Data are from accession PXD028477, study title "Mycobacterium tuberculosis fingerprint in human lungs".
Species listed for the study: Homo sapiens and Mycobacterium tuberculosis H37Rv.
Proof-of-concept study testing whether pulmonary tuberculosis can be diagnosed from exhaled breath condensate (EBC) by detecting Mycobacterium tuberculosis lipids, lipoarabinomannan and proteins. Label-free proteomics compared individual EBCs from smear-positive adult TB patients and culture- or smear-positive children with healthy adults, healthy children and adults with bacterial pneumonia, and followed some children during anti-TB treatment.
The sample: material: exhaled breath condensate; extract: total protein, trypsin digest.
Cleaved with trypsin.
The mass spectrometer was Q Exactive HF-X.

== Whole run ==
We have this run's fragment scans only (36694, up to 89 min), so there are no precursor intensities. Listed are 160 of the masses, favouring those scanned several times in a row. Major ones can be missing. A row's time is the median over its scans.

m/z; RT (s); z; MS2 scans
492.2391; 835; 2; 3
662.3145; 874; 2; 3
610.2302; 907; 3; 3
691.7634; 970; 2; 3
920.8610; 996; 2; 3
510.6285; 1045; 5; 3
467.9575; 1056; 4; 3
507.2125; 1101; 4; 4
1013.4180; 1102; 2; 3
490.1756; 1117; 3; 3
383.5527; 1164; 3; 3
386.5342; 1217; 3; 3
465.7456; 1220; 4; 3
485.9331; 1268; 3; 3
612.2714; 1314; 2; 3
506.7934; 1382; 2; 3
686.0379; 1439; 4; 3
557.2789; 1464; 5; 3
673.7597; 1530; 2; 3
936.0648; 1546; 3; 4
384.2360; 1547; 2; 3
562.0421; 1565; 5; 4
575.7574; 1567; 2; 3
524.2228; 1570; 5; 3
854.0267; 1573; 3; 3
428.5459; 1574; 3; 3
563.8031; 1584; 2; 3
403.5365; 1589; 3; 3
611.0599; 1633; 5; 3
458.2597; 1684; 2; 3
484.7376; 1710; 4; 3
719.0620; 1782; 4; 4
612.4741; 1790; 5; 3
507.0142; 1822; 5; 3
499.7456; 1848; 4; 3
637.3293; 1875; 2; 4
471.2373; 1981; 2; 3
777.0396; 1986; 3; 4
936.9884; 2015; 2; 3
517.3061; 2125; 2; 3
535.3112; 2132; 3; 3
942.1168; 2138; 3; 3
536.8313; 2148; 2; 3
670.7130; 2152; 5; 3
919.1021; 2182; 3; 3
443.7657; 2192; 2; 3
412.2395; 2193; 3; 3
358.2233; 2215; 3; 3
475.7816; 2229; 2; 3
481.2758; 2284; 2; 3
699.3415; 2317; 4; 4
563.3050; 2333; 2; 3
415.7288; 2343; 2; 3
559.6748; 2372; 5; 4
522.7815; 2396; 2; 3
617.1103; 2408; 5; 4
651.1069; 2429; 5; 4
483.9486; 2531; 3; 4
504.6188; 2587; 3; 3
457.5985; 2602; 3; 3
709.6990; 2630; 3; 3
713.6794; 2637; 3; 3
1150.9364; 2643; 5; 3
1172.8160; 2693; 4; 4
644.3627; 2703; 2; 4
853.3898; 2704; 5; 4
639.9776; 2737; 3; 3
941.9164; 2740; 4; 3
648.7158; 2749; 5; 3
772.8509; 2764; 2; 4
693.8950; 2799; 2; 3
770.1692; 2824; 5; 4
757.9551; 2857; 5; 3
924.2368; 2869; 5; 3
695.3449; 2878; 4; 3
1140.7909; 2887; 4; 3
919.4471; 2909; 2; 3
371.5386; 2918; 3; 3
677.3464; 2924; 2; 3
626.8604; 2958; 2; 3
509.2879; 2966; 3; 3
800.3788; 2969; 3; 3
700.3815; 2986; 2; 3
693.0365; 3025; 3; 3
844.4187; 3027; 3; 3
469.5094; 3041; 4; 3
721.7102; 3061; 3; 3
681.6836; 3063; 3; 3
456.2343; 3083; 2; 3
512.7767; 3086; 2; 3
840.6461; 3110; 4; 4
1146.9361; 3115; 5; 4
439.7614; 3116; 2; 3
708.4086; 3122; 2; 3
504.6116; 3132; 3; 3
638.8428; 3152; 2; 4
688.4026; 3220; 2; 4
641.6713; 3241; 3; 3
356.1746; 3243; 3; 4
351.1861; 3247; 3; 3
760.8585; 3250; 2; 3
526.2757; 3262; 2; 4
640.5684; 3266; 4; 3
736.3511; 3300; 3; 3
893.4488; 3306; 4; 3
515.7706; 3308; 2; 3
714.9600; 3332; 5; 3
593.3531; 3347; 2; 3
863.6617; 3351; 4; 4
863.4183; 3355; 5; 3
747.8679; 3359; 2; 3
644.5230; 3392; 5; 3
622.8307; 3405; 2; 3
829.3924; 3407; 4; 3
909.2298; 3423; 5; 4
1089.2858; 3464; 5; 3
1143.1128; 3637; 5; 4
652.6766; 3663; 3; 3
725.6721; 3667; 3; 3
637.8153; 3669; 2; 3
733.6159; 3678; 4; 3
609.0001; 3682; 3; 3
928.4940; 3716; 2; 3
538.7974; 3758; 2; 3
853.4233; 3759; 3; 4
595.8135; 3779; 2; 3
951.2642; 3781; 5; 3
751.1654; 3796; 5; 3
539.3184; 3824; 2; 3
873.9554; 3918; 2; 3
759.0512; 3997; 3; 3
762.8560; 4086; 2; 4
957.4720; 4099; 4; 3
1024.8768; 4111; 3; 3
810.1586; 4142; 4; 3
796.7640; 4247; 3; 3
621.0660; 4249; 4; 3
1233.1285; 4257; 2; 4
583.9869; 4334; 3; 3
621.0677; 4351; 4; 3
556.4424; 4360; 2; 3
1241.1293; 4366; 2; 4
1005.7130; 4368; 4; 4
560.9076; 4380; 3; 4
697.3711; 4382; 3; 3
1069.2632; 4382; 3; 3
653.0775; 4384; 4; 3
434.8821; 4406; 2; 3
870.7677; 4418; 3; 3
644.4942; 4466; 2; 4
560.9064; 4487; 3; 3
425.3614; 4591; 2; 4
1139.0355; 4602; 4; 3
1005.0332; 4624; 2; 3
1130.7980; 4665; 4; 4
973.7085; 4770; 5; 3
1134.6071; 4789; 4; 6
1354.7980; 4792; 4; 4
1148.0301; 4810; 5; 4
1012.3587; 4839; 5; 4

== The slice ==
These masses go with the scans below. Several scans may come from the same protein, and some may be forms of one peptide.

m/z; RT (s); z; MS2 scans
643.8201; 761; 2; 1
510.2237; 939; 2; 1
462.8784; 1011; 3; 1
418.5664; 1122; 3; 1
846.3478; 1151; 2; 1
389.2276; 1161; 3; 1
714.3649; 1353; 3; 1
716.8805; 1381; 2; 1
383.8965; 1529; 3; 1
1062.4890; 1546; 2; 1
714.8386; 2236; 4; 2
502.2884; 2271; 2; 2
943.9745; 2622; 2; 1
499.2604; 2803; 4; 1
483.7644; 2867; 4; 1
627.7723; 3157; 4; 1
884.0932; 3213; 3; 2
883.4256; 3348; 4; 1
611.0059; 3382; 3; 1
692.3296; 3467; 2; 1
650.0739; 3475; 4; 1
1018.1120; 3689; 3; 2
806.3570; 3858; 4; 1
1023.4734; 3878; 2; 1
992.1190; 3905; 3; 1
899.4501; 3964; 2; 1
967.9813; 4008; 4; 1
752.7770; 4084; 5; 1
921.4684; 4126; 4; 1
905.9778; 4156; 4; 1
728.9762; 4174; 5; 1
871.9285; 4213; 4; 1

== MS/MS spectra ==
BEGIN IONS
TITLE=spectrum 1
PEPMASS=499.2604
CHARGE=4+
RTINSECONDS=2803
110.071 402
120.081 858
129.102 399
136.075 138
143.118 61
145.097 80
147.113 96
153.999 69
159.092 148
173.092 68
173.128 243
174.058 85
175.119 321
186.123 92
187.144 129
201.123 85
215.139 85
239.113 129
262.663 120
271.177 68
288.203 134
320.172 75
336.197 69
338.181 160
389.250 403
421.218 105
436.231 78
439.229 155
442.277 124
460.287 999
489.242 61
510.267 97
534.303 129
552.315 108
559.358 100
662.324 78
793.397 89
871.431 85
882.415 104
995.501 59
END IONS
Interpretation: SLHTLFGDKLC[Cysteinyl]TVATLR (0.85)
Source protein: Albumin (ALB, P02768)
Peak assignments:
460.287  y4
120.081  Imm-F
389.250  y3
110.071  Imm-H
175.119  y1
173.128  a2
338.181  b3
439.229  b4
288.203  y2
534.303  b5-18
239.113  HT internal
187.144  TL-28 internal
442.277  y4-18
552.315  b5
421.218  b4-18
882.415  y7
559.358  y5
186.123  y3-18^2+
215.139  TL internal
871.431  b8
201.123  b2
145.097  AT-28 internal
320.172  b3-18
173.092  AT internal
271.177  y2-17
995.501  y8

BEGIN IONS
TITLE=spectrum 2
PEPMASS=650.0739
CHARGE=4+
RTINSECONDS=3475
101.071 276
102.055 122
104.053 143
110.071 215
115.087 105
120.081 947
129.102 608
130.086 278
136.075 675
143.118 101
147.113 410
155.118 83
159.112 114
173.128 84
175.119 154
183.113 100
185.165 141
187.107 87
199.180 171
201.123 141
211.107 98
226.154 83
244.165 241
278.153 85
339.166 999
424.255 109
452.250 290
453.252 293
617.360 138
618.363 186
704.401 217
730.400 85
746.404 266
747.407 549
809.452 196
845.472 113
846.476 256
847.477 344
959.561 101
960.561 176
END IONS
Interpretation: IIFHENYNAGTYQNDIALIEMK (0.60)
Source protein: Complement factor I (CFI, P05156), if the peptide is right
Peak assignments:
120.081  Imm-F
136.075  Imm-Y
129.102  y1-18
147.113  y1
130.086  y1-17
101.071  Imm-Q
704.401  y6
110.071  Imm-H
199.180  a2
104.053  Imm-M
102.055  Imm-E
278.153  y2

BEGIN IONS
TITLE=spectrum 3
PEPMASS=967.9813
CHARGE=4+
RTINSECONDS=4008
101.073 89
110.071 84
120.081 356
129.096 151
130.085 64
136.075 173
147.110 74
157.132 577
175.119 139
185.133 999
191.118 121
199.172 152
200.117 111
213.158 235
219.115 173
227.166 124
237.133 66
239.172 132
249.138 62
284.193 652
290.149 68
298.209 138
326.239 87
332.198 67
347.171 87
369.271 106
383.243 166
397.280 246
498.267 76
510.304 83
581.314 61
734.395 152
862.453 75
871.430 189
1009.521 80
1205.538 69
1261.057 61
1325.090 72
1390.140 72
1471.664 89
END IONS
Interpretation: not identified

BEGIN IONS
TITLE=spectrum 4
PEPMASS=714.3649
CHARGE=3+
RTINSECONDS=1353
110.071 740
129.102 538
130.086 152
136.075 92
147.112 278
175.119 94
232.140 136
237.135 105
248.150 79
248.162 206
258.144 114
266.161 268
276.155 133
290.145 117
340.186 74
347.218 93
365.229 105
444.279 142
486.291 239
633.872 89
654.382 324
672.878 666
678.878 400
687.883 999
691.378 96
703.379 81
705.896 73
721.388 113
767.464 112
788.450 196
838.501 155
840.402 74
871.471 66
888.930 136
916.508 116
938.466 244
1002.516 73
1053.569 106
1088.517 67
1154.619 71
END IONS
Interpretation: HKVYAC[Carbamidomethyl]EVTHQGLSSPVTK (0.99)
Source protein: Immunoglobulin kappa light chain (P0DOX7) (or a close relative)
Peak assignments:
110.071  Imm-H
129.102  y1-18
147.112  y1
266.161  b2
938.466  y17^2+
248.162  y2
788.450  y8
130.086  y1-17
444.279  y4
888.930  y16^2+
916.508  y9
258.144  GLS internal
1053.569  y10
365.229  b3
347.218  b3-18
136.075  Imm-Y
248.150  b2-18
840.402  b15-18^2+
1002.516  y18^2+
1154.619  y11
1088.517  b9

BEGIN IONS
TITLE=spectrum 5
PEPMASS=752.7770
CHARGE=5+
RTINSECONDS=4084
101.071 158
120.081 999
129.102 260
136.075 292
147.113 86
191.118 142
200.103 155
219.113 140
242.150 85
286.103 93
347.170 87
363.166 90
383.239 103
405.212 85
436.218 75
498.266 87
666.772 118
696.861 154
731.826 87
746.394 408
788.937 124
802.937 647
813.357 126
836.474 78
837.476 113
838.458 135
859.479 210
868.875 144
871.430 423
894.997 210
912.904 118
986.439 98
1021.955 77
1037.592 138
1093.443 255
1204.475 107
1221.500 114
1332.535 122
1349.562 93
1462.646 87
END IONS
Interpretation: FKDLGEENFKALVLIAFAQYLQQC[Cysteinyl]PFEDHVK (0.90)
Source protein: Albumin (ALB, P02768)
Peak assignments:
120.081  Imm-F
802.937  b14^2+
871.430  y7
746.394  b13^2+
136.075  Imm-Y
129.102  y1-18
1093.443  y8
894.997  b16^2+
859.479  b15^2+
101.071  Imm-Q
200.103  AQ internal
696.861  b12^2+
868.875  y13-17^2+
191.118  AF-28 internal
219.113  AF internal
813.357  y12^2+
1332.535  y10-17
912.904  y14^2+
666.772  y10-17^2+
1221.500  y9
1204.475  y9-17
383.239  y3
986.439  y15^2+
1349.562  y10
363.166  AQY internal
498.266  y4
731.826  y11^2+
1462.646  y11
347.170  FAQ internal
147.113  y1
405.212  QYL internal
242.150  LQ internal
1021.955  y16^2+
436.218  y7^2+

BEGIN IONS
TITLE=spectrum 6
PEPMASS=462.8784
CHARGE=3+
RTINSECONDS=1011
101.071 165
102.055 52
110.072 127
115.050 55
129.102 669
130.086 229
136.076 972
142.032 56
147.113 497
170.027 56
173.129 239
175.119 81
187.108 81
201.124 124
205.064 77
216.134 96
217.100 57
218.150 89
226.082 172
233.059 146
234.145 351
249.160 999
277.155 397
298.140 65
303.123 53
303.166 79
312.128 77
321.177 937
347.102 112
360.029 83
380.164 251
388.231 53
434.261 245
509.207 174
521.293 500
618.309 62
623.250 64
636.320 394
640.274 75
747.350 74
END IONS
Interpretation: YICENQDSISSK (0.99)
Source protein: Albumin (ALB, P02768)
Peak assignments:
249.160  a2
136.076  Imm-Y
321.177  y3
129.102  y1-18
521.293  y5
147.113  y1
277.155  b2
636.320  y6
234.145  y2
380.164  b3
434.261  y4
173.129  SI-28 internal
130.086  y1-17
509.207  b4
101.071  Imm-Q
233.059  CE internal
201.124  SI internal
347.102  CEN internal
216.134  y2-18
303.166  y3-18
205.064  CE-28 internal
747.350  y7-17
623.250  b5
618.309  y6-18
217.100  IC internal
102.055  Imm-E

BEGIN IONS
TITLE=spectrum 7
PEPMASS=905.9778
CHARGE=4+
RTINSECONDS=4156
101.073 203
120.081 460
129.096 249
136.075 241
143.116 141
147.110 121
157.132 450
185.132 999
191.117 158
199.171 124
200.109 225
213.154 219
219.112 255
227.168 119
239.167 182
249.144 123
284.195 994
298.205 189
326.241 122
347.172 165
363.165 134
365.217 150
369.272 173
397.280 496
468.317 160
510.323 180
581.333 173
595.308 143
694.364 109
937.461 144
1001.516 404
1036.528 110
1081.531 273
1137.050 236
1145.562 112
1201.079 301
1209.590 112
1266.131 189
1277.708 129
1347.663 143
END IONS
Interpretation: ALVLIAFAQYLQQC[Carbamidomethyl]PFEDHVKLVNEVTEFAK (0.99)
Source protein: Albumin (ALB, P02768)
Peak assignments:
284.195  b3
397.280  b4
120.081  Imm-F
157.132  a2
1001.516  y17^2+
1201.079  y20-17^2+
1081.531  y18^2+
219.112  AF internal
136.075  Imm-Y
1137.050  y19-17^2+
1266.131  y21^2+
347.172  FAQ internal
191.117  AF-28 internal
365.217  y3
937.461  y8
1347.663  y22^2+
595.308  y5
363.165  AQY internal
1277.708  y11
326.241  LVL internal
147.110  y1
1209.590  y20^2+
1145.562  y19^2+
1036.528  y9

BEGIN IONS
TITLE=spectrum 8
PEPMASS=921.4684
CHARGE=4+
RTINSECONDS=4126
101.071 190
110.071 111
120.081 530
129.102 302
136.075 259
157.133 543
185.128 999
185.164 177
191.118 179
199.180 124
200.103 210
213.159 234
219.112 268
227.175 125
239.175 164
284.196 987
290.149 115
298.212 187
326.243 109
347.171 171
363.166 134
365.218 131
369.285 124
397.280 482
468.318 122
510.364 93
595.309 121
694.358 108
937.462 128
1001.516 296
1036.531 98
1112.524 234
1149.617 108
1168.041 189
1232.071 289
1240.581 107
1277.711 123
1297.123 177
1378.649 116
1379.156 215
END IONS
Relative to scan 7, this peptide measures about 61.96 Da heavier. The peaks in common include that scan's b3, b4, y3, y5, y8, y9, y11 and y17^2+. Moved by the same mass, divided by the ion's charge: scan 7's y18^2+ to 1112.524, y20^2+ to 1240.581, y21^2+ to 1297.123, y22^2+ to 1378.649.
Interpretation: ALVLIAFAQYLQQC[Cysteinyl]PFEDHVKLVNEVTEFAK (0.90)
Source protein: Albumin (ALB, P02768)
Peak assignments:
185.128  b2
284.196  b3
157.133  a2
120.081  Imm-F
397.280  b4
129.102  y1-18
1001.516  y17^2+
1232.071  y20-17^2+
219.112  AF internal
136.075  Imm-Y
1112.524  y18^2+
213.159  LV internal
1379.156  y22^2+ 13C
200.103  AQ internal
101.071  Imm-Q
1168.041  y19-17^2+
298.212  LIA internal
191.118  AF-28 internal
185.164  LV-28 internal
1297.123  y21^2+
347.171  FAQ internal
363.166  AQY internal
365.218  y3
937.462  y8
227.175  LI internal
199.180  LI-28 internal
369.285  a4
1277.711  y11
595.309  y5
1378.649  y22^2+
290.149  AFA internal
110.071  Imm-H
326.243  LVL internal
1149.617  y10
1240.581  y20^2+
1036.531  y9
510.364  b5

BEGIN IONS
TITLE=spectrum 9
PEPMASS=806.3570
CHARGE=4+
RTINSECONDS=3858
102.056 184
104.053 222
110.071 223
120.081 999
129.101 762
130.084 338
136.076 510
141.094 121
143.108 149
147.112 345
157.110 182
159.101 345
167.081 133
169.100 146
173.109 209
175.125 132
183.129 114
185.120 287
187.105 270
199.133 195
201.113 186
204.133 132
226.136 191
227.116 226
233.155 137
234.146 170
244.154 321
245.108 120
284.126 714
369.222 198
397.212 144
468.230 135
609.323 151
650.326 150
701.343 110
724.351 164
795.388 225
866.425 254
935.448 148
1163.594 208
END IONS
Interpretation: SHC[Glutathione]IAEVENDEMPADLPSLAADFVESK (0.30)
Source protein: Albumin (ALB, P02768), if the peptide is right
Peak assignments:
120.081  Imm-F
129.101  y1-18
284.126  PAD internal
147.112  y1
130.084  y1-17
866.425  y8
795.388  y7
110.071  Imm-H
104.053  Imm-M
1163.594  y11
102.056  Imm-E
234.146  y2
724.351  y6
609.323  y5

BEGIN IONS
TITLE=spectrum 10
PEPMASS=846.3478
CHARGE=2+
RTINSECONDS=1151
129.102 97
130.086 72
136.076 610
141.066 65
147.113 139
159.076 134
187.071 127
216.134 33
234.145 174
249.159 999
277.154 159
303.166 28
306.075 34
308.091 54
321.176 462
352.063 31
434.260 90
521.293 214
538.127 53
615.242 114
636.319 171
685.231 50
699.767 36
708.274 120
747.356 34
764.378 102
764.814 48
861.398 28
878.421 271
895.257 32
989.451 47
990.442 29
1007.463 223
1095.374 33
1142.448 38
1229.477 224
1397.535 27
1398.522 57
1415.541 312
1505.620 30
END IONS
Compared with scan 6, the neutral mass is about 305.07 Da heavier. Shared peaks include scan 6's b2, y1, y2, y3, y4, y5 and y6. Moved by the same mass: scan 6's b3 to 685.231.
Interpretation: YIC[Glutathione]ENQDSISSK (0.90)
Source protein: Albumin (ALB, P02768)
Peak assignments:
249.159  a2
136.076  Imm-Y
321.176  y3
1415.541  y10
878.421  y8
1007.463  y9
521.293  y5
234.145  y2
636.319  y6
277.154  b2
147.113  y1
708.274  y10^2+
764.378  y7
129.102  y1-18
434.260  y4
130.086  y1-17
1398.522  y10-17
538.127  C[Glutathione]E internal
685.231  b3
764.814  y11^2+
989.451  y9-18
699.767  y10-17^2+
747.356  y7-17
216.134  y2-18
990.442  y9-17
303.166  y3-18
861.398  y8-17
1397.535  y10-18

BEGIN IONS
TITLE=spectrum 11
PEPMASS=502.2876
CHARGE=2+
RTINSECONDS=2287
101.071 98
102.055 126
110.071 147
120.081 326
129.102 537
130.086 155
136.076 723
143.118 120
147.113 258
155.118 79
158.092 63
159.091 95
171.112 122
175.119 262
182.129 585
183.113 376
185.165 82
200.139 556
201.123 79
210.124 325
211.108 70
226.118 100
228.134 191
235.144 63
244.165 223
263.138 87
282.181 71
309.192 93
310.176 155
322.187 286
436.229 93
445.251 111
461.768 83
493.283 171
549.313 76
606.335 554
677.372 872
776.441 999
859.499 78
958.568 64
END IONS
Interpretation: QVVAGLNFR (0.99)
Source protein: Kininogen-1 (KNG1, P01042)
Peak assignments:
776.441  y7
677.372  y6
200.139  a2
606.335  y5
120.081  Imm-F
210.124  b2-18
322.187  y2
175.119  y1
228.134  b2
493.283  precursor-18^2+
310.176  b3-17
171.112  VA internal
143.118  VA-28 internal
101.071  a1
436.229  y3
309.192  b3-18
549.313  y4
211.108  b2-17
158.092  y1-17

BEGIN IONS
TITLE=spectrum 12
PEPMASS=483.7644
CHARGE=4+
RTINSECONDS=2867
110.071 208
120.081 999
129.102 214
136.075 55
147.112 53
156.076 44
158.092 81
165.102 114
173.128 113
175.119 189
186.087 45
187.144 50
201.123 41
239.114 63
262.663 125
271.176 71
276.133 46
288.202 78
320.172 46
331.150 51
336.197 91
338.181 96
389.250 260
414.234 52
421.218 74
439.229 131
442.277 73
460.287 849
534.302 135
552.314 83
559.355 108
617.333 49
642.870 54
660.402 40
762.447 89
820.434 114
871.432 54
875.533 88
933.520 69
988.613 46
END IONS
Against scan 1, this peptide measures about 61.98 Da lighter. The peaks in common include scan 1's b4, b5, b8, y1, y2, y3, y4 and y5. Shifted by that mass: scan 1's y7 to 820.434, y8 to 933.520.
Interpretation: SLHTLFGDKLC[Carbamidomethyl]TVATLR (0.99)
Source protein: Albumin (ALB, P02768)
Peak assignments:
120.081  Imm-F
460.287  y4
389.250  y3
110.071  Imm-H
175.119  y1
534.302  b5-18
439.229  b4
820.434  y7
173.128  a2
559.355  y5
338.181  b3
552.314  b5
158.092  y1-17
288.202  y2
421.218  b4-18
442.277  y4-18
271.176  y2-17
933.520  y8
239.114  HT internal
871.432  b8
414.234  GDKL internal
617.333  y11^2+
320.172  b3-18
201.123  b2
660.402  y6

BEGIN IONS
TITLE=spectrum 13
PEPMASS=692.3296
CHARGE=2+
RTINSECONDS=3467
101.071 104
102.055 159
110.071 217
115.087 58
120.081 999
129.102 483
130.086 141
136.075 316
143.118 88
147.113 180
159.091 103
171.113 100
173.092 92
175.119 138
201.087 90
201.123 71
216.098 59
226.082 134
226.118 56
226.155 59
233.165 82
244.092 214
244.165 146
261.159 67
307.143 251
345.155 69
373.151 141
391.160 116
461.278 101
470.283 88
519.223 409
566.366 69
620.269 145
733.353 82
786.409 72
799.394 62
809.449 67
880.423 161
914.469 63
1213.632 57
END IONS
Interpretation: ENFLFLTPDC[Carbamidomethyl]K (0.90)
Source protein: Kininogen-1 (KNG1, P01042)
Peak assignments:
120.081  Imm-F
129.102  y1-18
519.223  y4
307.143  y2
244.092  b2
147.113  y1
880.423  y7
102.055  a1
620.269  y5
373.151  b3-18
130.086  y1-17
226.082  b2-18
391.160  b3
233.165  FL-28 internal
733.353  y6
261.159  FL internal
216.098  a2

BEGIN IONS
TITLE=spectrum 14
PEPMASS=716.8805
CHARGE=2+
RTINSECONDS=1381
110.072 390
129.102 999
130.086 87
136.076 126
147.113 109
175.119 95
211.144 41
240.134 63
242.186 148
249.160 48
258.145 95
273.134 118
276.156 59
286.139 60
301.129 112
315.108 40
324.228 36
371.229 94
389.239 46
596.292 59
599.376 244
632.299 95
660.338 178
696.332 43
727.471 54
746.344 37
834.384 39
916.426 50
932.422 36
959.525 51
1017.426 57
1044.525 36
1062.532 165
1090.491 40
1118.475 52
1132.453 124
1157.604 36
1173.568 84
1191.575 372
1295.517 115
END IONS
Interpretation: LKECCEKPLLEK (0.99)
Source protein: Albumin (ALB, P02768)
Peak assignments:
129.102  y1-18
1191.575  y10
599.376  y5
660.338  y11^2+
1062.532  y9
242.186  b2
147.113  y1
258.145  y2-18
371.229  b3
130.086  y1-17
1173.568  y10-18
276.156  y2
596.292  y10^2+
727.471  y6
959.525  y8
389.239  y3
211.144  PL internal
834.384  b7
1044.525  b9
1157.604  b10
324.228  PLL internal

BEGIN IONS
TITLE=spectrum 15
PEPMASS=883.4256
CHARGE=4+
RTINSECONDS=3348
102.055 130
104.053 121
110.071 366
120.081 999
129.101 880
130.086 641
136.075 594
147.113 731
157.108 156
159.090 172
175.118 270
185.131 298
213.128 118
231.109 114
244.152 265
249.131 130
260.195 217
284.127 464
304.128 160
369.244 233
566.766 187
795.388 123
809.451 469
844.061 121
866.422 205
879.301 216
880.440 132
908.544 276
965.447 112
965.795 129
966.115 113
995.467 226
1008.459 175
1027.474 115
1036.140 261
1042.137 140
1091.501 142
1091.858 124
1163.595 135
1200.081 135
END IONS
Interpretation: DDNPNLPRLVRPEVDVM[Oxidation]CTAFHDNEETFLK (0.75)
Source protein: Albumin (ALB, P02768), if the peptide is right
Peak assignments:
120.081  Imm-F
129.101  y1-18
147.113  y1
130.086  y1-17
110.071  Imm-H
995.467  y8
260.195  y2
566.766  y9^2+
1008.459  b26^3+
1042.137  b27^3+
1200.081  b21^2+
880.440  y7
102.055  Imm-E
104.053  Imm-M
965.447  b25^3+

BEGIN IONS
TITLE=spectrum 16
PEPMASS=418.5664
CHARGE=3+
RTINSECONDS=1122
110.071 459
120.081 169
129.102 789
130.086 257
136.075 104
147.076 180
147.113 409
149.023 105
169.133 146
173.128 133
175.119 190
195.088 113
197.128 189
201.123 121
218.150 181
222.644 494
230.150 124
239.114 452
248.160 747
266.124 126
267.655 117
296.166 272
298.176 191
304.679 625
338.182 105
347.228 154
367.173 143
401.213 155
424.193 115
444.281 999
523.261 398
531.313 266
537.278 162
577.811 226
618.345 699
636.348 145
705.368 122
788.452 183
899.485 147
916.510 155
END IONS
Relative to scan 4, the neutral mass is about 887.40 Da lighter. Recurring here: that scan's y1, y2, y4, y8 and y9. Moved by the same mass: scan 4's b9 to 201.123 (b2 here).
Interpretation: VTHQGLSSPVTK (0.99)
Source protein: Immunoglobulin kappa light chain (P0DOX7) (or a close relative)
Peak assignments:
444.281  y4
129.102  y1-18
248.160  y2
618.345  y6
222.644  y4^2+
110.071  Imm-H
239.114  TH internal
147.113  y1
523.261  b5
531.313  y5
130.086  y1-17
577.811  y11^2+
298.176  PVT internal
197.128  PV internal
788.452  y8
916.510  y9
347.228  y3
899.485  y9-17
169.133  PV-28 internal
636.348  b6
367.173  THQ internal
173.128  a2
266.124  HQ internal
230.150  y2-18
705.368  b7-18
201.123  b2
424.193  THQG internal
338.182  b3

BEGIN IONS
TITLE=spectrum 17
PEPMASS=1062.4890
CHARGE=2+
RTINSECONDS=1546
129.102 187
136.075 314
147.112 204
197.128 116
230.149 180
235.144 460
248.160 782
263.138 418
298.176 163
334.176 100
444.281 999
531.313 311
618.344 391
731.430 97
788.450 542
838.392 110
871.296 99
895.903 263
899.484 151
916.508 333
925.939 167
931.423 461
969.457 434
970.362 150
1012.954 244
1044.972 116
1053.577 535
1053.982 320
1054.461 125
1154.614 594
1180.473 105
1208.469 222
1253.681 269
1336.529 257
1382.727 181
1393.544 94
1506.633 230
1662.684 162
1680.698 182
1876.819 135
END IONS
Relative to scan 4, the neutral mass is about 17.11 Da lighter. Recurring here: that scan's y1, y2, y4, y8, y9 and y11.
Interpretation: VYAC[Glutathione]EVTHQGLSSPVTK (0.90)
Source protein: Immunoglobulin kappa light chain (P0DOX7) (or a close relative)
Peak assignments:
444.281  y4
248.160  y2
1154.614  y11
788.450  y8
931.423  y15^2+
235.144  a2
263.138  b2
618.344  y6
916.508  y9
1053.982  precursor-17^2+
136.075  Imm-Y
531.313  y5
1253.681  y12
895.903  y14^2+
1336.529  b9
1012.954  y16^2+
1506.633  b11
1208.469  b8
147.112  y1
129.102  y1-18
1680.698  b13
1382.727  y13
230.149  y2-18
298.176  PVT internal
1662.684  b13-18
899.484  y9-17
970.362  b6
1876.819  b15
197.128  PV internal
1180.473  a8
334.176  b3
871.296  b5
731.430  y7
1393.544  b10

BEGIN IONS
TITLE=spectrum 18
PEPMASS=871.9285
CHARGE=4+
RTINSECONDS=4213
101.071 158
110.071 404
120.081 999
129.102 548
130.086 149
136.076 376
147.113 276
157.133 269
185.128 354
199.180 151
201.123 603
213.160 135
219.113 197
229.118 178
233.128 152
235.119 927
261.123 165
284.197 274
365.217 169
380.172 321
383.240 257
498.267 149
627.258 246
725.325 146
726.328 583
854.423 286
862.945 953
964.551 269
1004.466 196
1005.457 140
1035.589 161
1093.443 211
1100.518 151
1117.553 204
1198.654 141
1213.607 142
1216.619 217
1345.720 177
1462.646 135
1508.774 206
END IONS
Interpretation: DLGEENFKALVLIAFAQYLQQC[Cysteinyl]PFEDHVK (0.35)
Source protein: Albumin (ALB, P02768), if the peptide is right
Peak assignments:
120.081  Imm-F
201.123  a2
129.102  y1-18
110.071  Imm-H
136.076  Imm-Y
147.113  y1
284.197  ALV internal
383.240  y3
1216.619  b11
1093.443  y8
1117.553  b10
1004.466  b9
229.118  b2
101.071  Imm-Q
1100.518  b10-17
130.086  y1-17
498.267  y4
725.325  PFEDHV internal
1462.646  y11

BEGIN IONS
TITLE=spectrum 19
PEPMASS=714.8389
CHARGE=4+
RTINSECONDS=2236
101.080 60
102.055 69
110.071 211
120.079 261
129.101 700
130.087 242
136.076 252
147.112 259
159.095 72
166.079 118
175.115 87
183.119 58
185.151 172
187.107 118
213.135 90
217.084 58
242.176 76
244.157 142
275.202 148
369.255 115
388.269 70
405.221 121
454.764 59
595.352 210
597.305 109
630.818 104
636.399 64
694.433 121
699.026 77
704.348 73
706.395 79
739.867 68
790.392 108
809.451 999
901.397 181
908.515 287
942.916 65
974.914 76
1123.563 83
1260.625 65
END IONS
Interpretation: LVRPEVDVM[Oxidation]C[Cysteinyl]TAFHDNEETFLKK (0.90)
Source protein: Albumin (ALB, P02768)
Peak assignments:
809.451  b7
129.101  y1-18
908.515  b8
120.079  Imm-F
147.112  y1
130.087  y1-17
110.071  Imm-H
595.352  b5
901.397  y14^2+
694.433  b6
369.255  b3
790.392  y13^2+
630.818  y10^2+
1123.563  y9
974.914  y15^2+
704.348  y11^2+
102.055  Imm-E
739.867  y12^2+
1260.625  y10
942.916  y15-64^2+
636.399  y5
454.764  b8^2+

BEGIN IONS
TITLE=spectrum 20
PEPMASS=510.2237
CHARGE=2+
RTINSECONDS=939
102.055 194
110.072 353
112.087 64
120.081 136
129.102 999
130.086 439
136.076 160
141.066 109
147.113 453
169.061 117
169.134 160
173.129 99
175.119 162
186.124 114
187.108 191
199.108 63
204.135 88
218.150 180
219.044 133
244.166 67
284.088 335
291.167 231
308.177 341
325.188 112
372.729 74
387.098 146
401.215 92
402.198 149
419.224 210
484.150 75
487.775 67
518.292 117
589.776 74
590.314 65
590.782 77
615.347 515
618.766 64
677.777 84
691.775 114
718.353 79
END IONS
Interpretation: EGDCPVQSGK (0.99)
Source protein: Kininogen-1 (KNG1, P01042)
Peak assignments:
129.102  y1-18
615.347  y6
147.113  y1
130.086  y1-17
308.177  y6^2+
284.088  b3-18
291.167  y3
419.224  y4
102.055  a1
187.108  y2-17
402.198  y4-17
387.098  b4-18
219.044  DC internal
169.061  b2-18
518.292  y5
186.124  y2-18
325.188  PVQ internal
401.215  y4-18
204.135  y2
718.353  y7
484.150  b5-18

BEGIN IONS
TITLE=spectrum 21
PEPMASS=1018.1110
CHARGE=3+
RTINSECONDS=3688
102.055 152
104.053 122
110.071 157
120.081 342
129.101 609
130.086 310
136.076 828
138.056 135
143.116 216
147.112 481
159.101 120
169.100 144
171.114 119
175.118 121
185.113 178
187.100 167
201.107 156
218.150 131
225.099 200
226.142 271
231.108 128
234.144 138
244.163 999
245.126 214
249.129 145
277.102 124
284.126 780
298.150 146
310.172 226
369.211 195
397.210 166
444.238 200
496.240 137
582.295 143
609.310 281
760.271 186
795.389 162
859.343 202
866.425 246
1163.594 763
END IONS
Interpretation: SHC[Cysteinyl]IAEVENDEM[Oxidation]PADLPSLAADFVESK (0.35)
Source protein: Albumin (ALB, P02768), if the peptide is right
Peak assignments:
284.126  PAD internal
1163.594  y11
129.101  y1-18
147.112  y1
120.081  Imm-F
130.086  y1-17
866.425  y8
859.343  b7
225.099  b2
369.211  PSLA internal
760.271  b6
397.210  PADL internal
795.389  y7
110.071  Imm-H
102.055  Imm-E
582.295  y11^2+
234.144  y2
104.053  Imm-M

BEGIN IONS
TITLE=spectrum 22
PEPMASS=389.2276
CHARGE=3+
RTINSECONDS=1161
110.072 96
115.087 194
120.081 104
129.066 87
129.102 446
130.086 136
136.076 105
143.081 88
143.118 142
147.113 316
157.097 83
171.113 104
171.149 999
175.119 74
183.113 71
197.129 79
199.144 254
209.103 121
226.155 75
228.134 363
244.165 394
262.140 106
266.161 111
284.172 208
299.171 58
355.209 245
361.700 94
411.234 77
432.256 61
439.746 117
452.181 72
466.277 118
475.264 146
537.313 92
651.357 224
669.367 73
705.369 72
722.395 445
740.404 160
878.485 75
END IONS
Interpretation: unidentified

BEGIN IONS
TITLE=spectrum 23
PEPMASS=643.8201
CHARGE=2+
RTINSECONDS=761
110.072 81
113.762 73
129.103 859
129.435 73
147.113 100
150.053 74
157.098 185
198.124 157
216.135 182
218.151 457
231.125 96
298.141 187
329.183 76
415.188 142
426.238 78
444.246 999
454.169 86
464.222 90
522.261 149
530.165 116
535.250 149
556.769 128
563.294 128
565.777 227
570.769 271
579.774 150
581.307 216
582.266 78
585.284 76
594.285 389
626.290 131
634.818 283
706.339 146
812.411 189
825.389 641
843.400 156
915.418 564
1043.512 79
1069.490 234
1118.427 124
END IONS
Interpretation: VGSKCCKHPEAK (0.99)
Source protein: Albumin (ALB, P02768)
Peak assignments:
444.246  y4
129.103  a2
825.389  b8-18
915.418  y8
218.151  y2
594.285  y11^2+
634.818  precursor-18^2+
570.769  b11^2+
1069.490  b10
565.777  y10^2+
581.307  y5
812.411  y7
298.141  PEA internal
157.098  b2
216.135  a3
843.400  b8
535.250  b10^2+
522.261  y9^2+
706.339  b7
556.769  y10-18^2+
563.294  y5-18
147.113  y1
110.072  Imm-H
1043.512  y9
426.238  y4-18
329.183  y3-18
585.284  y11-18^2+

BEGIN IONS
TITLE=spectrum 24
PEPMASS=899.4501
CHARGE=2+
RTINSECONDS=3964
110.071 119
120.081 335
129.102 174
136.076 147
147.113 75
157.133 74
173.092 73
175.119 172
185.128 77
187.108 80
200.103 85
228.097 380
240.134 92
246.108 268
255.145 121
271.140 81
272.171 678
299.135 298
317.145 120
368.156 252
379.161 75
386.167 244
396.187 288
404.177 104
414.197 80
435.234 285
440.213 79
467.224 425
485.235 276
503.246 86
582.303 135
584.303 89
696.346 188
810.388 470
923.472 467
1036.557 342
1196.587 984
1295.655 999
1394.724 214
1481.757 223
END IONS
Interpretation: SGTASVVC[Carbamidomethyl]LLNNFYPR (0.99)
Source protein: Immunoglobulin kappa light chain (P0DOX7) (or a close relative)
Peak assignments:
1295.655  y10
1196.587  y9
272.171  y2
810.388  y6
923.472  y7
228.097  b3-18
1036.557  y8
120.081  Imm-F
299.135  b4-18
435.234  y3
485.235  b6-18
246.108  b3
386.167  b5-18
1481.757  y12
1394.724  y11
696.346  y5
175.119  y1
136.076  Imm-Y
582.303  y4
255.145  y2-17
317.145  b4
404.177  b5
584.303  b7-18
503.246  b6
187.108  SV internal
173.092  TA internal

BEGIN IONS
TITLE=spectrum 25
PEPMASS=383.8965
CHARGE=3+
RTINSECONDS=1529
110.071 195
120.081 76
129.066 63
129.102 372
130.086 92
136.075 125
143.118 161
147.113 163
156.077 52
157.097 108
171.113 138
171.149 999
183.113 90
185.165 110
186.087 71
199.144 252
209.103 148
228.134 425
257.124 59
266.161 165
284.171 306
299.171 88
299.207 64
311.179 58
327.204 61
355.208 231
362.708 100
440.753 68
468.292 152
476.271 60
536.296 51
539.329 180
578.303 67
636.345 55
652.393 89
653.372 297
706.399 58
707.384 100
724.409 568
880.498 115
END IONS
Interpretation: VVAGVANALAHK (0.99)
Source protein: Hemoglobin subunit beta (HBB, P68871) (or a close relative)
Peak assignments:
171.149  a2
724.409  y7
228.134  VAG internal
129.102  y1-18
284.171  y2
653.372  y6
199.144  b2
355.208  y3
110.071  Imm-H
539.329  y5
266.161  y2-18
147.113  y1
143.118  VA-28 internal
468.292  y4
209.103  AH internal
171.113  VA internal
880.498  y9
157.097  GV internal
707.384  y7-17
362.708  y7^2+
130.086  y1-17
299.171  NAL internal
186.087  AN internal
440.753  y9^2+
299.207  a4
129.066  AG internal
327.204  b4
476.271  y10^2+
257.124  ANA internal
636.345  y6-17

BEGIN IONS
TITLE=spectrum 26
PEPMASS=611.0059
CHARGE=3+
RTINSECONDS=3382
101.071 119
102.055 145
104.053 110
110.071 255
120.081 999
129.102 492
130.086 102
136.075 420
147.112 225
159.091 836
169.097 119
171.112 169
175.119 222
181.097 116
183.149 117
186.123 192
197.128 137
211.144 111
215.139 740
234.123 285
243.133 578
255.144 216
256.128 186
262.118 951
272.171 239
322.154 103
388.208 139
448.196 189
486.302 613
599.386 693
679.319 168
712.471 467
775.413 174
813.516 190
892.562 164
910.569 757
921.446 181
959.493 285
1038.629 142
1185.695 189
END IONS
Interpretation: LEMSK[Carbamidomethyl]FQPTLLTLPR (0.35)
Source protein: Plasma protease C1 inhibitor (SERPING1, P05155), if the peptide is right
Peak assignments:
120.081  Imm-F
910.569  y8
215.139  a2
599.386  y5
486.302  y4
243.133  b2
712.471  y6
272.171  y2
175.119  y1
255.144  y2-17
813.516  y7
1185.695  y10
921.446  b7
892.562  y8-18
102.055  Imm-E
1038.629  y9
101.071  Imm-Q
183.149  LP-28 internal
211.144  LP internal
104.053  Imm-M

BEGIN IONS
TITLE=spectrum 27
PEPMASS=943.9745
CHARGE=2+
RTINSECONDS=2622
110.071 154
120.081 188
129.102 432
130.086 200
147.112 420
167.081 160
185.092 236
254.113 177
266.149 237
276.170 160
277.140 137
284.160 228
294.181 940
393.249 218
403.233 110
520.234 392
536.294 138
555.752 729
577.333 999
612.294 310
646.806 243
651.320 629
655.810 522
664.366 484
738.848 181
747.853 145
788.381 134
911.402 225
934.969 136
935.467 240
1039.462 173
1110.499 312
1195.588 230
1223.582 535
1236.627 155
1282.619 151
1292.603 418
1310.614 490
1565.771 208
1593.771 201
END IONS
Interpretation: HRLEDMEQALSPSVFK (0.99)
Source protein: Plasma protease C1 inhibitor (SERPING1, P05155)
Peak assignments:
577.333  y5
294.181  y2
555.752  b9^2+
651.320  b5
1223.582  b10
655.810  b11^2+
1310.614  b11
664.366  y6
129.102  y1-18
147.112  y1
1292.603  b11-18
520.234  b8^2+
1110.499  b9
612.294  b10^2+
646.806  b11-18^2+
935.467  precursor-17^2+
266.149  PSV-18 internal
185.092  SP internal
1195.588  a10
284.160  PSV internal
911.402  b7
393.249  y3
1565.771  a14
1593.771  b14
130.086  y1-17
120.081  Imm-F
738.848  b13-18^2+
1039.462  b8
167.081  SP-18 internal
276.170  y2-18
1236.627  y11
110.071  Imm-H
1282.619  a11
747.853  b13^2+
536.294  b4
277.140  b2-17
934.969  precursor-18^2+
788.381  b14-18^2+

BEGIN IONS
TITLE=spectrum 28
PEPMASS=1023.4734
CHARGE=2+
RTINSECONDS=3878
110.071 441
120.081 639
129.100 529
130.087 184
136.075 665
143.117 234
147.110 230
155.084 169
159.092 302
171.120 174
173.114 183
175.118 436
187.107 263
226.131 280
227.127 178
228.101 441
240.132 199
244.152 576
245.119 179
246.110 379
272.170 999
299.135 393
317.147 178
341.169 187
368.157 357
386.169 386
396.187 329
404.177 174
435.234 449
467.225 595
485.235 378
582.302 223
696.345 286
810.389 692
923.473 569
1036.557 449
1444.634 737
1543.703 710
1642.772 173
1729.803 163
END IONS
Compared with scan 24, the neutral mass is about 248.05 Da heavier. The peaks in common include that scan's y1, y2, y3, y4, y5, y6, y7 and y8. Moved by the same mass: that scan's y9 to 1444.634, y10 to 1543.703, y11 to 1642.772, y12 to 1729.803.
Interpretation: SGTASVVC[Glutathione]LLNNFYPR (0.90)
Source protein: Immunoglobulin kappa light chain (P0DOX7) (or a close relative)
Peak assignments:
272.170  y2
1444.634  y9
1543.703  y10
810.389  y6
136.075  Imm-Y
120.081  Imm-F
923.473  y7
435.234  y3
1036.557  y8
228.101  b3-18
175.118  y1
299.135  b4-18
386.169  b5-18
246.110  b3
485.235  b6-18
696.345  y5
187.107  SV internal
582.302  y4
317.147  b4
404.177  b5
1642.772  y11
1729.803  y12

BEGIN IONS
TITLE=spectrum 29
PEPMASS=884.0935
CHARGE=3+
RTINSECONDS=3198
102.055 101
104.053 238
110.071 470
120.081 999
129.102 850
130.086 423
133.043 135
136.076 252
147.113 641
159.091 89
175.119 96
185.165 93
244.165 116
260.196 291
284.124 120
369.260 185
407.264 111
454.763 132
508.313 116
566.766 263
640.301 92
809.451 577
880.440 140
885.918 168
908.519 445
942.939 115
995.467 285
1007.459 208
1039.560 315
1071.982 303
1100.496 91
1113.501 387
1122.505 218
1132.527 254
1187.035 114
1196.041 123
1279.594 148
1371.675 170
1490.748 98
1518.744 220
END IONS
Relative to scan 19, the neutral mass is about 206.07 Da lighter. Shared peaks include that scan's b3, b7, b8, b8^2+ and y1.
Interpretation: LVRPEVDVMC[Carbamidomethyl]TAFHDNEETFLK (0.99)
Source protein: Albumin (ALB, P02768)
Peak assignments:
120.081  Imm-F
129.102  y1-18
147.113  y1
809.451  b7
110.071  Imm-H
908.519  b8
130.086  y1-17
1113.501  b19-18^2+
1039.560  b9
1071.982  b18^2+
260.196  y2
995.467  y8
566.766  y9^2+
1132.527  y9
104.053  Imm-M
1518.744  b13
1122.505  b19^2+
1007.459  b17^2+
369.260  b3
1371.675  b12
885.918  b15^2+
1279.594  y10
880.440  y7
133.043  Imm-C(cam)
454.763  b8^2+
1196.041  b20^2+
508.313  y4
942.939  b16^2+
1187.035  b20-18^2+
407.264  y3
102.055  Imm-E
1490.748  a13
185.165  a2
640.301  y10^2+

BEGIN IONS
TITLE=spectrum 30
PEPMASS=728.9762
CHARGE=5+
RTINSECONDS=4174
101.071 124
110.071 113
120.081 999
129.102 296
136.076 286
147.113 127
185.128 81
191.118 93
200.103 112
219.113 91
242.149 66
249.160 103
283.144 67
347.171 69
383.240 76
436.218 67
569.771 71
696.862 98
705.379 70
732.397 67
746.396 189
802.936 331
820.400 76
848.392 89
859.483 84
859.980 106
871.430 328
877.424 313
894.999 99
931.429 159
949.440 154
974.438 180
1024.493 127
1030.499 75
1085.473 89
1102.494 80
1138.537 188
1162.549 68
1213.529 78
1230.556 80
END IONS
Compared with scan 5, this peptide measures about 119.00 Da lighter. Shared peaks include that scan's b13^2+, b14^2+, b15^2+, b16^2+, y1, y3, y7 and y7^2+. Moved by the same mass: that scan's y8 to 974.438, y9 to 1102.494, y10 to 1230.556.
Interpretation: FKDLGEENFKALVLIAFAQYLQQCPFEDHVK (0.90)
Source protein: Albumin (ALB, P02768)
Peak assignments:
120.081  Imm-F
802.936  b14^2+
871.430  y7
129.102  y1-18
136.076  Imm-Y
746.396  b13^2+
974.438  y8
147.113  y1
101.071  Imm-Q
110.071  Imm-H
200.103  AQ internal
859.980  b15^2+ 13C
894.999  b16^2+
696.862  b12^2+
191.118  AF-28 internal
219.113  AF internal
1085.473  y9-17
859.483  b15^2+
185.128  AL internal
1102.494  y9
1230.556  y10
1213.529  y10-17
383.240  y3
347.171  FAQ internal
436.218  y7^2+
242.149  LQ internal

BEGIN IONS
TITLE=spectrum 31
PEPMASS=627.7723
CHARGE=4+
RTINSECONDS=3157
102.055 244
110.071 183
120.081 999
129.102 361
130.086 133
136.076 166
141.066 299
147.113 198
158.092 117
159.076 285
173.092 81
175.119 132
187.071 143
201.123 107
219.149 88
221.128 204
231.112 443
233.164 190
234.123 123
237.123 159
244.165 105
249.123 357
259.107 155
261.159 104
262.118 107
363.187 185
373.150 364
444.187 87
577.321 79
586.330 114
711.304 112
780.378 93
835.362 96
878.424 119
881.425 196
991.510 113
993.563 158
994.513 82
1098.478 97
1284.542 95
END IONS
Interpretation: EFNAETFTFHADIC[Glutathione]TLSEK (0.40)
Source protein: Albumin (ALB, P02768), if the peptide is right
Peak assignments:
120.081  Imm-F
373.150  b3-18
129.102  y1-18
249.123  a2
159.076  AD-28 internal
102.055  a1
147.113  y1
363.187  y3
110.071  Imm-H
259.107  b2-18
187.071  AD internal
130.086  y1-17
234.123  FN-28 internal
711.304  y10^2+
262.118  FN internal
201.123  LS internal
1098.478  y7
835.362  y12^2+
1284.542  y9
444.187  b4-18
173.092  y3-18^2+
577.321  y5

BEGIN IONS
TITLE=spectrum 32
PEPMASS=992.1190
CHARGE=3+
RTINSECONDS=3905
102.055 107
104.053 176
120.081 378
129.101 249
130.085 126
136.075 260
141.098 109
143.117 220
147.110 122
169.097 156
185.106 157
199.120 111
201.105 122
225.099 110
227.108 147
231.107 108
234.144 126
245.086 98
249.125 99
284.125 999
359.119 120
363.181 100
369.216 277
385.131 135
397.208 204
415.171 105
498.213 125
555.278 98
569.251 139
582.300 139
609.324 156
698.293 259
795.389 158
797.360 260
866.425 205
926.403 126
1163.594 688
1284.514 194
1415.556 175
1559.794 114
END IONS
Interpretation: SHC[Carbamidomethyl]IAEVENDEMPADLPSLAADFVESK (0.99)
Source protein: Albumin (ALB, P02768)
Peak assignments:
284.125  PAD internal
1163.594  y11
120.081  Imm-F
369.216  PSLA internal
797.360  b7
698.293  b6
129.101  y1-18
866.425  y8
397.208  PADL internal
1284.514  b11
104.053  Imm-M
1415.556  b12
795.389  y7
169.097  PA internal
609.324  y5
582.300  y11^2+
569.251  b5
385.131  b3
926.403  b8
130.085  y1-17
234.144  y2
498.213  b4
359.119  END internal
1559.794  y15
225.099  b2
102.055  Imm-E
555.278  PSLAAD internal

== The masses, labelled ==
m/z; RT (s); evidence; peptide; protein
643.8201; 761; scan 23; VGSKCCKHPEAK; ALB
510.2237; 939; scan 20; EGDCPVQSGK; KNG1
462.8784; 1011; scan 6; YICENQDSISSK; ALB
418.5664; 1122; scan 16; VTHQGLSSPVTK; Immunoglobulin kappa light chain (P0DOX7) (or a close relative)
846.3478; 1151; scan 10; YIC[Glutathione]ENQDSISSK; ALB
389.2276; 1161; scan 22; unassigned; -
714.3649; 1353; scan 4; HKVYAC[Carbamidomethyl]EVTHQGLSSPVTK; Immunoglobulin kappa light chain (P0DOX7) (or a close relative)
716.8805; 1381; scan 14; LKECCEKPLLEK; ALB
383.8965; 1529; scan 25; VVAGVANALAHK; HBB (or a close relative)
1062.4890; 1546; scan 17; VYAC[Glutathione]EVTHQGLSSPVTK; Immunoglobulin kappa light chain (P0DOX7) (or a close relative)
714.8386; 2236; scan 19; LVRPEVDVM[Oxidation]C[Cysteinyl]TAFHDNEETFLKK; ALB
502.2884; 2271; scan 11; QVVAGLNFR; KNG1
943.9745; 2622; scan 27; HRLEDMEQALSPSVFK; SERPING1
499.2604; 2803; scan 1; SLHTLFGDKLC[Cysteinyl]TVATLR; ALB
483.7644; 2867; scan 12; SLHTLFGDKLC[Carbamidomethyl]TVATLR; ALB
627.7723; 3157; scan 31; EFNAETFTFHADIC[Glutathione]TLSEK (only a guess); ALB, if the peptide is right
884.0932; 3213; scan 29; LVRPEVDVMC[Carbamidomethyl]TAFHDNEETFLK; ALB
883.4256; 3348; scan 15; DDNPNLPRLVRPEVDVM[Oxidation]CTAFHDNEETFLK (uncertain); ALB, if the peptide is right
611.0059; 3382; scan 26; LEMSK[Carbamidomethyl]FQPTLLTLPR (only a guess); SERPING1, if the peptide is right
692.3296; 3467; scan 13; ENFLFLTPDC[Carbamidomethyl]K; KNG1
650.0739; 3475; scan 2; IIFHENYNAGTYQNDIALIEMK (uncertain); CFI, if the peptide is right
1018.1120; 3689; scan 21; SHC[Cysteinyl]IAEVENDEM[Oxidation]PADLPSLAADFVESK (only a guess); ALB, if the peptide is right
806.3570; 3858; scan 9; SHC[Glutathione]IAEVENDEMPADLPSLAADFVESK (only a guess); ALB, if the peptide is right
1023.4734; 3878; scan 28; SGTASVVC[Glutathione]LLNNFYPR; Immunoglobulin kappa light chain (P0DOX7) (or a close relative)
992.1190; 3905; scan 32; SHC[Carbamidomethyl]IAEVENDEMPADLPSLAADFVESK; ALB
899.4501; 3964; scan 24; SGTASVVC[Carbamidomethyl]LLNNFYPR; Immunoglobulin kappa light chain (P0DOX7) (or a close relative)
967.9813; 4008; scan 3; unassigned; -
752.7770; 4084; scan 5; FKDLGEENFKALVLIAFAQYLQQC[Cysteinyl]PFEDHVK; ALB
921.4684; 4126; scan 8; ALVLIAFAQYLQQC[Cysteinyl]PFEDHVKLVNEVTEFAK; ALB
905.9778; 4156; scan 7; ALVLIAFAQYLQQC[Carbamidomethyl]PFEDHVKLVNEVTEFAK; ALB
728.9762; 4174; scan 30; FKDLGEENFKALVLIAFAQYLQQCPFEDHVK; ALB
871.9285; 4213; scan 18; DLGEENFKALVLIAFAQYLQQC[Cysteinyl]PFEDHVK (only a guess); ALB, if the peptide is right

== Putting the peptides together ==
- Scans 1, 5, 6, 7, 8, 10, 12, 14, 19, 23, 29, 30 and 32: 9 peptides of Albumin (ALB, P02768). These scans cover residues 35-75, 89-105, 139-161, 287-337 and 457-468 of its 609 residues. Scans 9, 15, 18, 21 and 31 may belong here too.
- Scans 4, 16, 17, 24 and 28: 4 peptides of Immunoglobulin kappa light chain (P0DOX7). These scans cover residues 127-142 and 189-207 of its 214 residues. Each could also come from a close relative.
- Scans 11, 13 and 20: 3 peptides of Kininogen-1 (KNG1, P01042). These scans cover residues 80-89, 188-196 and 209-219 of its 644 residues.